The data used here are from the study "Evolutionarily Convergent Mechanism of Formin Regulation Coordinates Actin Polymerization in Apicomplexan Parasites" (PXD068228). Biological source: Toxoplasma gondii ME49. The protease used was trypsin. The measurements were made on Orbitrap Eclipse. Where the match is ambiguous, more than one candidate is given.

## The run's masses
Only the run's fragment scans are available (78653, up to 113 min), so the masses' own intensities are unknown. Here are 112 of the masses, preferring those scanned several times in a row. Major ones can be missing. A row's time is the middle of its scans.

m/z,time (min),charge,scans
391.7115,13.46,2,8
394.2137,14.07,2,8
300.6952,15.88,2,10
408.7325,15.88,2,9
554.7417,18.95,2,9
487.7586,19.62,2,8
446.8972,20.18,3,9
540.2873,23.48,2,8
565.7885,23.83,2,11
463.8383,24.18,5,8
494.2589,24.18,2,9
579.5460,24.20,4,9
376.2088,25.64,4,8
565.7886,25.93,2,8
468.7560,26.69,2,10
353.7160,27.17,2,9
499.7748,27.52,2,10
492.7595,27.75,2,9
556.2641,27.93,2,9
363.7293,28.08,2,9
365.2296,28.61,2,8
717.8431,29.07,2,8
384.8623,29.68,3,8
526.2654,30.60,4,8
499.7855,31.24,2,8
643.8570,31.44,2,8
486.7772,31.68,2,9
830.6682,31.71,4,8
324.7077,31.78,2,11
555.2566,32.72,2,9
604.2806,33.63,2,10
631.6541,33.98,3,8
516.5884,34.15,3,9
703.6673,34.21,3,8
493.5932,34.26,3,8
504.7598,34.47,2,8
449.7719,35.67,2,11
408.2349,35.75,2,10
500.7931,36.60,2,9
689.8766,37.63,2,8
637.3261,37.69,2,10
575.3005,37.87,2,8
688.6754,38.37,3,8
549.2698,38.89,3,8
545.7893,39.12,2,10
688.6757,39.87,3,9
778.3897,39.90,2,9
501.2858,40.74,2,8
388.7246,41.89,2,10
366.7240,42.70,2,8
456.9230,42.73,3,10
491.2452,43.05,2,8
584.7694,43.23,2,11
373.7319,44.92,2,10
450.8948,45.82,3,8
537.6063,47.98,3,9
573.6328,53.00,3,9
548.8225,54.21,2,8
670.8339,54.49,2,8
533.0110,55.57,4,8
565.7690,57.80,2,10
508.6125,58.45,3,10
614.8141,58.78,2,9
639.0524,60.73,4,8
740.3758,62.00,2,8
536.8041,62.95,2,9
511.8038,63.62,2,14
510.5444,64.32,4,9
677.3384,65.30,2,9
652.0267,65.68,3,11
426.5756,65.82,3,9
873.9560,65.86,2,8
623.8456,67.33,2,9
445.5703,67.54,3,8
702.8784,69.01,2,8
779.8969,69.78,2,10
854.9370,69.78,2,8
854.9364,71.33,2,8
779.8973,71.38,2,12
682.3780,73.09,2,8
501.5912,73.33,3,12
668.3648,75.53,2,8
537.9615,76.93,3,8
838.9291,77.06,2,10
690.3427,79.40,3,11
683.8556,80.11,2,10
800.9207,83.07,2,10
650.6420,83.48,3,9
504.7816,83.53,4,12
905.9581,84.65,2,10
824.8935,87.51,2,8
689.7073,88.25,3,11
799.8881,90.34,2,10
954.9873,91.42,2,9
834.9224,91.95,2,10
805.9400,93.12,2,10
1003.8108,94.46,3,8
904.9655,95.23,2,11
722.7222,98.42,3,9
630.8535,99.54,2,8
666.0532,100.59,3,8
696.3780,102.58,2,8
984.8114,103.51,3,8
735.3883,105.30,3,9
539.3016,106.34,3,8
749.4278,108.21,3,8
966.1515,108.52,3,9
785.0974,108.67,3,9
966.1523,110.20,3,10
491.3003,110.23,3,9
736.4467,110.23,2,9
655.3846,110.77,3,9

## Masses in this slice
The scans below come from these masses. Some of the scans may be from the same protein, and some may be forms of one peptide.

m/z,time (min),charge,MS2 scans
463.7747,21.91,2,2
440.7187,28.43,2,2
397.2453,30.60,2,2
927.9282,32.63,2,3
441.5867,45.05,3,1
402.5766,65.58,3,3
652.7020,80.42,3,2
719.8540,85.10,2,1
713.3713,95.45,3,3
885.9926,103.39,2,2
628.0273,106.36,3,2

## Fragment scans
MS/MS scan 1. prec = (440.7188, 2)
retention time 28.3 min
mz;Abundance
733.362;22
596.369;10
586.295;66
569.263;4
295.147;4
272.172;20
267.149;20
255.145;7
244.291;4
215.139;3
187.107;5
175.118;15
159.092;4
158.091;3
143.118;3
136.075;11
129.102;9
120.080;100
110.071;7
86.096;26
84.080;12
Best match: FFGQEPR 0.99
Source protein: Transmembrane protein (TGME49_219810, S8G8I6)
Explained peaks: immonium F (120.08) | y1-NH3 (158.09) | y1 (175.12) | y2-NH3 (255.15) | a2 (267.15) | y2 (272.17) | b2 (295.15) | y5-NH3 (569.26) | y5 (586.30) | y6 (733.36)

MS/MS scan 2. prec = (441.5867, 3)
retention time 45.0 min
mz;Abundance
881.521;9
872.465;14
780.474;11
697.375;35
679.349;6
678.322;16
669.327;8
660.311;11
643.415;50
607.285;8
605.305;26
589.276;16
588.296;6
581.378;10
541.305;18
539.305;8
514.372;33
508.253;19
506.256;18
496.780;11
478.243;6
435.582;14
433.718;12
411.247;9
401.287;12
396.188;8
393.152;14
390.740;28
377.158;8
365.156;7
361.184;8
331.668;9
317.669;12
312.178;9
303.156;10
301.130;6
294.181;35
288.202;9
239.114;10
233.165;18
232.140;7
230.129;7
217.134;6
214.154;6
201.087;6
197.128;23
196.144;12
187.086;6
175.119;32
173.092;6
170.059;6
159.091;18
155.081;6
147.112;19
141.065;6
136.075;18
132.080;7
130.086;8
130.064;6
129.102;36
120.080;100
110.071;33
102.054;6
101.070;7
Best match: QLAETHELILR 0.99
Source protein: Transmembrane protein (TGME49_219810, S8G8I6)
Explained peaks: a1 (101.07) | immonium E (102.05) | immonium H (110.07) | y1 (175.12) | a2 (214.15) | y2 (288.20) | b6-H2O^2 (331.67) | y6^2 (390.74) | b7-H2O^2 (396.19) | y3 (401.29) | prec-H2O^3 (435.58) | y8-H2O^2 (496.78) | y4 (514.37) | y9^2 (541.31) | y5 (643.42) | y6 (780.47) | y7 (881.52)
Apparently also in the isolation window: FSSKPGIPFEGR, charge 3, m/z 441.24; its peaks: y2 (232.14) | y3 (361.18) | y4 (508.25) | y5 (605.31) | y8 (872.47)

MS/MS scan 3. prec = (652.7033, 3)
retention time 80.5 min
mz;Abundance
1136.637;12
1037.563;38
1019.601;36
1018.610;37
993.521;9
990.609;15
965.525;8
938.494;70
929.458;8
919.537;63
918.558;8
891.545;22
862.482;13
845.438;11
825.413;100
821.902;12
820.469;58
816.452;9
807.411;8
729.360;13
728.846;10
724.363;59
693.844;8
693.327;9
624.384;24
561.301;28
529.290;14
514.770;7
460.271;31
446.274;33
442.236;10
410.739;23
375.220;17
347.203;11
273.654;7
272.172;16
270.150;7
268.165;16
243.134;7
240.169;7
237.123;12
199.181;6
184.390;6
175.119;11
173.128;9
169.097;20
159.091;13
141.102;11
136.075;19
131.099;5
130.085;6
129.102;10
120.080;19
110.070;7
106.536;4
Best match: SRPTPIPAVVLTYDVTAR 0.99
Source protein: Transmembrane protein (TGME49_219810, S8G8I6)
Explained peaks: immonium Y (136.08) | internal PA-CO (141.10) | internal PA (169.10) | y1 (175.12) | internal PAV (268.17) | b5^2 (270.15) | y3 (347.20) | b7^2 (375.22) | b8^2 (410.74) | b4 (442.24) | y4 (446.27) | b9^2 (460.27) | y5 (561.30) | y6 (724.36) | y7-H2O (807.41) | b8 (820.47) | y7 (825.41) | a9 (891.55) | b9 (919.54) | y8 (938.49) | a10 (990.61) | b10 (1018.61) | y9 (1037.56) | y10 (1136.64)

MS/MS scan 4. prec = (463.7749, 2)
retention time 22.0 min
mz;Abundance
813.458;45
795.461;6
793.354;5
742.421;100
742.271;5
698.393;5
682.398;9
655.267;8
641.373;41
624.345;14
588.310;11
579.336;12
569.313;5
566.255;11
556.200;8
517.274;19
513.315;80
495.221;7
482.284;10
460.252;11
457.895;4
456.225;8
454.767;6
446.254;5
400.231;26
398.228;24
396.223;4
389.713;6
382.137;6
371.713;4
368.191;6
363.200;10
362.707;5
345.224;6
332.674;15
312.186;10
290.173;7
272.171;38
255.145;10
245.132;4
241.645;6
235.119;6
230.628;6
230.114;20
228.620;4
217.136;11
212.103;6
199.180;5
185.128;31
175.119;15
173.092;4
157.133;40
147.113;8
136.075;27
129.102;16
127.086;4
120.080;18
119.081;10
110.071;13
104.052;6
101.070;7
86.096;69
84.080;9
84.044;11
Best match: LATQLQPR 0.99
Source protein: Transmembrane protein (TGME49_219810, S8G8I6)
Explained peaks: immonium Q-NH3 (84.04) | immonium L/I (86.10) | immonium Q (101.07) | a2 (157.13) | internal AT (173.09) | y1 (175.12) | b2 (185.13) | internal TQ-H2O (212.10) | internal TQ (230.11) | y2-NH3 (255.15) | y2 (272.17) | y6-H2O^2 (362.71) | y6-NH3^2 (363.20) | y6^2 (371.71) | b4-H2O (396.22) | y7-H2O^2 (398.23) | y3 (400.23) | prec-H2O^2 (454.77) | y4 (513.32) | y5-NH3 (624.35) | y5 (641.37) | y6 (742.42) | y7 (813.46)

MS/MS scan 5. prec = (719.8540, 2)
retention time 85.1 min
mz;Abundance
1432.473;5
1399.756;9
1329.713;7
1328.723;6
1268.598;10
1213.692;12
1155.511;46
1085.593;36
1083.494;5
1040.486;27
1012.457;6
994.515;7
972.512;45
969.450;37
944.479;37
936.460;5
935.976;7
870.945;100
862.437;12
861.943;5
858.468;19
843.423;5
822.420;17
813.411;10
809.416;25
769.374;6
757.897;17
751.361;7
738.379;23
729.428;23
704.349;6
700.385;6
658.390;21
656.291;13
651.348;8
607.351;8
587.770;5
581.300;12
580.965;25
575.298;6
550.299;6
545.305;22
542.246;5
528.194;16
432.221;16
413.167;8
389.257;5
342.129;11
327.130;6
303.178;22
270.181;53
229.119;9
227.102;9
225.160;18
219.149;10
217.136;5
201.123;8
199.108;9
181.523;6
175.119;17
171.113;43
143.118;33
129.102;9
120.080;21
Best match: GLLDAC(+57.02)ASTFLDR 0.99
Source protein: Transmembrane protein (TGME49_219810, S8G8I6)
Explained peaks: immonium F (120.08) | a2 (143.12) | b2 (171.11) | y1 (175.12) | y4 (550.30) | y5 (651.35) | y6 (738.38) | y7 (809.42) | y8 (969.45) | y9 (1040.49) | y10 (1155.51) | y11 (1268.60)
Apparently also in the isolation window: GLVFPEDADKLNEALIEQR, charge 3, m/z 719.71; its peaks: b3 (270.18) | y2 (303.18) | y3 (432.22) | y4 (545.31) | y5 (658.39) | y6 (729.43) | y7 (858.47) | y8 (972.51) | y9 (1085.59) | y10 (1213.69) | y11 (1328.72) | y12 (1399.76)

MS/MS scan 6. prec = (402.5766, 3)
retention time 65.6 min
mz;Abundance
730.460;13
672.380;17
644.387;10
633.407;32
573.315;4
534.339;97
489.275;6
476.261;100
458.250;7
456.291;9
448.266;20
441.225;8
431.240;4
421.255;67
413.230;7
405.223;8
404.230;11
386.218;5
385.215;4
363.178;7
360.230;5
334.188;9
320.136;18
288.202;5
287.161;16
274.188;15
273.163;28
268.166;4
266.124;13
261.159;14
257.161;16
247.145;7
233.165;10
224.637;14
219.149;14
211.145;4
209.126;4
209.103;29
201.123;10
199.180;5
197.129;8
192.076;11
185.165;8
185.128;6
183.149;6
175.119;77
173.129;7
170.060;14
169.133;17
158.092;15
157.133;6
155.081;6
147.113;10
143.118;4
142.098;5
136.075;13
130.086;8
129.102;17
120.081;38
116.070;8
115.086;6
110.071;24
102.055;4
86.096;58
Best match: AHGPLPVIFVR 0.99
Source protein: Transmembrane protein (TGME49_219810, S8G8I6)
Explained peaks: immonium L/I (86.10) | immonium H (110.07) | immonium F (120.08) | internal GP (155.08) | y1-NH3 (158.09) | internal PV-CO (169.13) | y1 (175.12) | internal PL-CO (183.15) | internal PV (197.13) | b2 (209.10) | internal PL (211.15) | internal FV-CO (219.15) | internal IF-CO (233.17) | internal FV (247.15) | y2-NH3 (257.16) | internal IF (261.16) | b3 (266.12) | internal GPL (268.17) | y2 (274.19) | b6^2 (287.16) | internal VIF (360.23) | b4 (363.18) | y3-NH3 (404.23) | internal HGPL (405.22) | y3 (421.26) | a5 (448.27) | b5-H2O (458.25) | b5 (476.26) | y4 (534.34) | b6 (573.32) | y5 (633.41) | a7 (644.39) | b7 (672.38) | y6 (730.46)

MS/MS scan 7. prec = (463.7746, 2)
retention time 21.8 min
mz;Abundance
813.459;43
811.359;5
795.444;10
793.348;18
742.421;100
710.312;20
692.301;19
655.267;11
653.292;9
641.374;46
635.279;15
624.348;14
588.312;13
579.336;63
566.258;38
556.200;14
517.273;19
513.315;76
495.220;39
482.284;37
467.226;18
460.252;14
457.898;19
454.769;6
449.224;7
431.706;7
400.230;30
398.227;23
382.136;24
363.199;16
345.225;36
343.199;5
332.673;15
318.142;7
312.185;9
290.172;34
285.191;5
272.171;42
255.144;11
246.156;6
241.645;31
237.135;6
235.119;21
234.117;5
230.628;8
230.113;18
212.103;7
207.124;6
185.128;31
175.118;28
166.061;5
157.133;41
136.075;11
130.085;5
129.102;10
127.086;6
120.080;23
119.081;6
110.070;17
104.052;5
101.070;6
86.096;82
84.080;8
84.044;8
The same precursor as scan 4 and at about the same time. Shared peaks include that scan's b2, y1, y2, y3, y4, y5, y6 and y7.
Best match: LATQLQPR 0.99
Source protein: Transmembrane protein (TGME49_219810, S8G8I6)
Explained peaks: immonium Q-NH3 (84.04) | immonium L/I (86.10) | immonium Q (101.07) | a2 (157.13) | y1 (175.12) | b2 (185.13) | internal TQ-H2O (212.10) | internal TQ (230.11) | y2-NH3 (255.14) | y2 (272.17) | internal TQL (343.20) | y6-NH3^2 (363.20) | y7-H2O^2 (398.23) | y3 (400.23) | prec-H2O^2 (454.77) | y4 (513.32) | y5-NH3 (624.35) | y5 (641.37) | y6 (742.42) | y7-H2O (795.44) | y7 (813.46)

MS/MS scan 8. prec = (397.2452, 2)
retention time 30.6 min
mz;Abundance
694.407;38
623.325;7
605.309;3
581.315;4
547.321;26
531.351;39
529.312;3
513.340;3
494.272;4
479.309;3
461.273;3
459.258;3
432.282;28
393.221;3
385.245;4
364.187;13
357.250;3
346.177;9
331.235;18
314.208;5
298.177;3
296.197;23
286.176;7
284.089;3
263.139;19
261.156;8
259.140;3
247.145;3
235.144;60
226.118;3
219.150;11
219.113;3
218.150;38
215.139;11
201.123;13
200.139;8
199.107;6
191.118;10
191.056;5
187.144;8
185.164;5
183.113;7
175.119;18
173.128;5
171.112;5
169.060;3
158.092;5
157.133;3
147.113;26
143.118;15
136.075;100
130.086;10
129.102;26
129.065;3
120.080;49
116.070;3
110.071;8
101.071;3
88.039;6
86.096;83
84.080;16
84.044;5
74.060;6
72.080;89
Best match: VYVTLAK 0.99
Source protein: Transmembrane protein (TGME49_219810, S8G8I6)
Explained peaks: immonium V (72.08) | immonium T (74.06) | immonium K-NH3 (84.08) | immonium L/I (86.10) | y1-H2O (129.10) | y1-NH3 (130.09) | immonium Y (136.08) | y1 (147.11) | internal TL-CO (187.14) | y2-H2O (200.14) | y2-NH3 (201.12) | internal TL (215.14) | y2 (218.15) | a2 (235.14) | b2 (263.14) | internal TLA (286.18) | y3-NH3 (314.21) | y3 (331.24) | internal YVT-H2O (346.18) | internal YVT (364.19) | internal VTLA (385.25) | y4 (432.28) | y5-H2O (513.34) | y5 (531.35) | y6 (694.41)

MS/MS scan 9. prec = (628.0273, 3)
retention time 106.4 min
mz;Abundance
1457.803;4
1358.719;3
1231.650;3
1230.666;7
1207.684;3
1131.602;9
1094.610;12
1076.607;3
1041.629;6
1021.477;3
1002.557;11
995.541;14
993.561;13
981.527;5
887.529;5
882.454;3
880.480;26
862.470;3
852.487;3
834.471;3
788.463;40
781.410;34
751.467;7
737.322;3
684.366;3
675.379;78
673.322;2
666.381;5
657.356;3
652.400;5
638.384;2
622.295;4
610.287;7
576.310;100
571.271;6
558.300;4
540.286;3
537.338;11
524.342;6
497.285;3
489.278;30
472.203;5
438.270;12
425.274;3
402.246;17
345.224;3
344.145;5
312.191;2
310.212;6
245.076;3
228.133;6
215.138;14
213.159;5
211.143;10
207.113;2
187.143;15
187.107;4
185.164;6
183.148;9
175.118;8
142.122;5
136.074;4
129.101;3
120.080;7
Best match: ITPIVQVEDVLVSSGGIR 0.99
Source protein: Transmembrane protein (TGME49_219810, S8G8I6)
Explained peaks: y1 (175.12) | internal PI-CO (183.15) | internal IV-CO (185.16) | internal VS (187.11) | a2 (187.14) | internal PI (211.14) | internal IV (213.16) | b2 (215.14) | internal VQ (228.13) | internal ED (245.08) | internal PIV (310.21) | b3 (312.19) | internal VED (344.15) | y3 (345.22) | y4 (402.25) | b4 (425.27) | internal PIVQ (438.27) | internal QVED (472.20) | y5 (489.28) | b5 (524.34) | internal PIVQV (537.34) | y6-H2O (558.30) | y6 (576.31) | b6 (652.40) | internal PIVQVE (666.38) | y7 (675.38) | b7 (751.47) | y8 (788.46) | y16^2 (834.47) | y9 (887.53) | b9 (995.54) | y10 (1002.56) | b10-H2O (1076.61) | b10 (1094.61) | y11 (1131.60) | b11 (1207.68) | y12 (1230.67) | y13 (1358.72) | y14 (1457.80)

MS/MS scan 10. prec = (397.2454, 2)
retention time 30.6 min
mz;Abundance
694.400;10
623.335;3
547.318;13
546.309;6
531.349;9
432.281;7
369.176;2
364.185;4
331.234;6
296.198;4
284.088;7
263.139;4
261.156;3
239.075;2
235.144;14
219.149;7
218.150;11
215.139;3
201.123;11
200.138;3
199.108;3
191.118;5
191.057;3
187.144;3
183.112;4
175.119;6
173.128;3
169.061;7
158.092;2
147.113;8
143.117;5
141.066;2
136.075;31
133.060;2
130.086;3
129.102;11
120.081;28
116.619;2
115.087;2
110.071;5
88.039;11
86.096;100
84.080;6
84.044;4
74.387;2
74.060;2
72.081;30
The same precursor as scan 8 and at about the same time. Shared peaks include that scan's b2, y1, y2, y3, y4 and y5.
Best match: VYVTLAK 0.99
Source protein: Transmembrane protein (TGME49_219810, S8G8I6)
Explained peaks: immonium V (72.08) | immonium T (74.06) | immonium K-NH3 (84.08) | immonium L/I (86.10) | y1-H2O (129.10) | y1-NH3 (130.09) | immonium Y (136.08) | y1 (147.11) | internal TL-CO (187.14) | y2-H2O (200.14) | y2-NH3 (201.12) | internal TL (215.14) | y2 (218.15) | a2 (235.14) | b2 (263.14) | y3 (331.23) | internal YVT (364.19) | y4 (432.28) | y5 (531.35)

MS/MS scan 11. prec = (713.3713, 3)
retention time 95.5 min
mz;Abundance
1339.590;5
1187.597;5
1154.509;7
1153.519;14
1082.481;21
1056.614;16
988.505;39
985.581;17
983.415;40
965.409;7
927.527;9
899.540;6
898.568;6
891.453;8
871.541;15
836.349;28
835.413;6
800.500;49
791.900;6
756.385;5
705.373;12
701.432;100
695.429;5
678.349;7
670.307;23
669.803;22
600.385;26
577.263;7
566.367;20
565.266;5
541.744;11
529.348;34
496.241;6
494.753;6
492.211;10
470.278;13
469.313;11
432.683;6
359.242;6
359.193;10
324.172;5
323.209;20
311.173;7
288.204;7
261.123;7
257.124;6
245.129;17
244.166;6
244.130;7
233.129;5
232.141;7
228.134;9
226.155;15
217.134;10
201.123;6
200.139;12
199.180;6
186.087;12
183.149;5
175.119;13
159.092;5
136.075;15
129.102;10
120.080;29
Best match: YPSSAGGSEFVANAVTAGLALR 0.98
Source protein: Transmembrane protein (TGME49_219810, S8G8I6)
Explained peaks: immonium F (120.08) | immonium Y (136.08) | y1 (175.12) | internal AN (186.09) | internal VT (201.12) | a2 (233.13) | internal ANA (257.12) | b2 (261.12) | y2 (288.20) | y3 (359.24) | y5 (529.35) | y6 (600.39) | y7 (701.43) | y8 (800.50) | b9 (836.35) | y9 (871.54) | b10-H2O (965.41) | b10 (983.42) | y10 (985.58) | y11 (1056.61) | b11 (1082.48) | b12 (1153.52)
Apparently also in the isolation window: NIVQAINQAAQPWGVTC(+57.02)LR, charge 3, m/z 713.71; its peaks: b2 (228.13) | y6 (705.37) | y7 (891.45) | y8 (988.51) | y10 (1187.60)

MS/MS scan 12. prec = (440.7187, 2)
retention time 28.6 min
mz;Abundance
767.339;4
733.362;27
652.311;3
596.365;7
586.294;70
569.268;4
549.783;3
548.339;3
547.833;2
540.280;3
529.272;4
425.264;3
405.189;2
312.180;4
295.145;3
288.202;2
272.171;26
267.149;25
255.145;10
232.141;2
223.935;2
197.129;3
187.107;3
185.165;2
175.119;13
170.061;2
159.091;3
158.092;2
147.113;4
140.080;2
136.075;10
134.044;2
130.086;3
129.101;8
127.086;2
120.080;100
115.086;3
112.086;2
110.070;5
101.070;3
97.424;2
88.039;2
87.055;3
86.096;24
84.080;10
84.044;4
The same precursor as scan 1 and at about the same time. The peaks in common include scan 1's b2, y1, y2, y5 and y6.
Best match: FFGQEPR 0.99
Source protein: Transmembrane protein (TGME49_219810, S8G8I6)
Explained peaks: immonium E-H2O (84.04) | immonium Q (101.07) | immonium R-NH3 (112.09) | immonium F (120.08) | y1-NH3 (158.09) | y1 (175.12) | y2-NH3 (255.15) | a2 (267.15) | y2 (272.17) | b2 (295.15) | y4 (529.27) | y5-NH3 (569.27) | y5 (586.29) | y6 (733.36)

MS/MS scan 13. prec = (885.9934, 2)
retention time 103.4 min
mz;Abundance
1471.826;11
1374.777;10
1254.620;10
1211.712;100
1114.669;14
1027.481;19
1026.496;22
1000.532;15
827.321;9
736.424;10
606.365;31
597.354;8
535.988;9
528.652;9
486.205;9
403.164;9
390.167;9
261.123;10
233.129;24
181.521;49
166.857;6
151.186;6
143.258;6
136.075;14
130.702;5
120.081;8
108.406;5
Best match: LGEPYPGTAALVNLLSR 0.90
Source protein: Transmembrane protein (TGME49_219810, S8G8I6)
Explained peaks: immonium Y (136.08) | internal PY-CO (233.13) | internal PY (261.12) | internal EPY (390.17) | y12-H2O^2 (597.35) | y12^2 (606.37) | y14^2 (736.42) | y11 (1114.67) | y12 (1211.71) | y13 (1374.78) | y14 (1471.83)

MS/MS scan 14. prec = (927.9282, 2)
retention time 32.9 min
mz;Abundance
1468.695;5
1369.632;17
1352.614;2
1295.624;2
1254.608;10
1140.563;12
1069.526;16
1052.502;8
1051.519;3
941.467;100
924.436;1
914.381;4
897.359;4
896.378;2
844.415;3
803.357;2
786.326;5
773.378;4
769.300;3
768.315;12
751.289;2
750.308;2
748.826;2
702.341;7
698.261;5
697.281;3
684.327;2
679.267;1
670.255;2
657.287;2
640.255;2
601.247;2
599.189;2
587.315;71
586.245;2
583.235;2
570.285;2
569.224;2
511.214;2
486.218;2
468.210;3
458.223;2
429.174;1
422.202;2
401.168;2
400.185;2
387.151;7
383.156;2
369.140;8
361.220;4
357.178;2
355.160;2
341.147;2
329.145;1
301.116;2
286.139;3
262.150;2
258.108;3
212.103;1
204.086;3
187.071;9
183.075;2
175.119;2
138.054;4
Best match: EAGEVDNAQPAADPEVSR 0.99
Source protein: Transmembrane protein (TGME49_219810, S8G8I6)
Explained peaks: y1 (175.12) | b2-H2O (183.08) | internal GE (187.07) | b3 (258.11) | y2 (262.15) | internal GEV (286.14) | internal DNA (301.12) | internal VDN (329.15) | internal PAAD (355.16) | internal AGEV (357.18) | y3 (361.22) | b4-H2O (369.14) | b4 (387.15) | internal VDNA (400.19) | internal GEVD (401.17) | internal DNAQ (429.17) | a5 (458.22) | b5-H2O (468.21) | b5 (486.22) | y5-NH3 (570.29) | b6-H2O (583.24) | y5 (587.32) | b6 (601.25) | y6-H2O (684.33) | b7-H2O (697.28) | b7-NH3 (698.26) | y6 (702.34) | b8-H2O (768.32) | b8-NH3 (769.30) | y7 (773.38) | b8 (786.33) | y8 (844.42) | b9-H2O (896.38) | b9-NH3 (897.36) | b9 (914.38) | y9-NH3 (924.44) | y9 (941.47) | y10-H2O (1051.52) | y10-NH3 (1052.50) | y10 (1069.53) | y11 (1140.56) | y12 (1254.61) | y13-NH3 (1352.61) | y13 (1369.63) | y14 (1468.70)

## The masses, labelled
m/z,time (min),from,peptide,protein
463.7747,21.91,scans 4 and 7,LATQLQPR,Transmembrane protein (S8G8I6)
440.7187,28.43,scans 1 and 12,FFGQEPR,Transmembrane protein (S8G8I6)
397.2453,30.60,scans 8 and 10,VYVTLAK,Transmembrane protein (S8G8I6)
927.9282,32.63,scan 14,EAGEVDNAQPAADPEVSR,Transmembrane protein (S8G8I6)
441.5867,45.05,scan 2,QLAETHELILR,Transmembrane protein (S8G8I6)
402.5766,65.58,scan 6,AHGPLPVIFVR,Transmembrane protein (S8G8I6)
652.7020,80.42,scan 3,SRPTPIPAVVLTYDVTAR,Transmembrane protein (S8G8I6)
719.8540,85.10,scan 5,GLLDAC(+57.02)ASTFLDR,Transmembrane protein (S8G8I6)
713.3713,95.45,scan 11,YPSSAGGSEFVANAVTAGLALR,Transmembrane protein (S8G8I6)
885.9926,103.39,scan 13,LGEPYPGTAALVNLLSR,Transmembrane protein (S8G8I6)
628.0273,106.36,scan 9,ITPIVQVEDVLVSSGGIR,Transmembrane protein (S8G8I6)

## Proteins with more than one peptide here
- Scans 1, 2, 3, 4, 5, 6, 7, 8, 9, 10, 11, 12, 13 and 14: 11 peptides of Transmembrane protein (TGME49_219810, S8G8I6). These scans cover residues 97-114, 137-154, 169-185, 349-361, 395-412, 435-442, 449-466, 590-596, 605-615 and 657-678 of its 966 residues.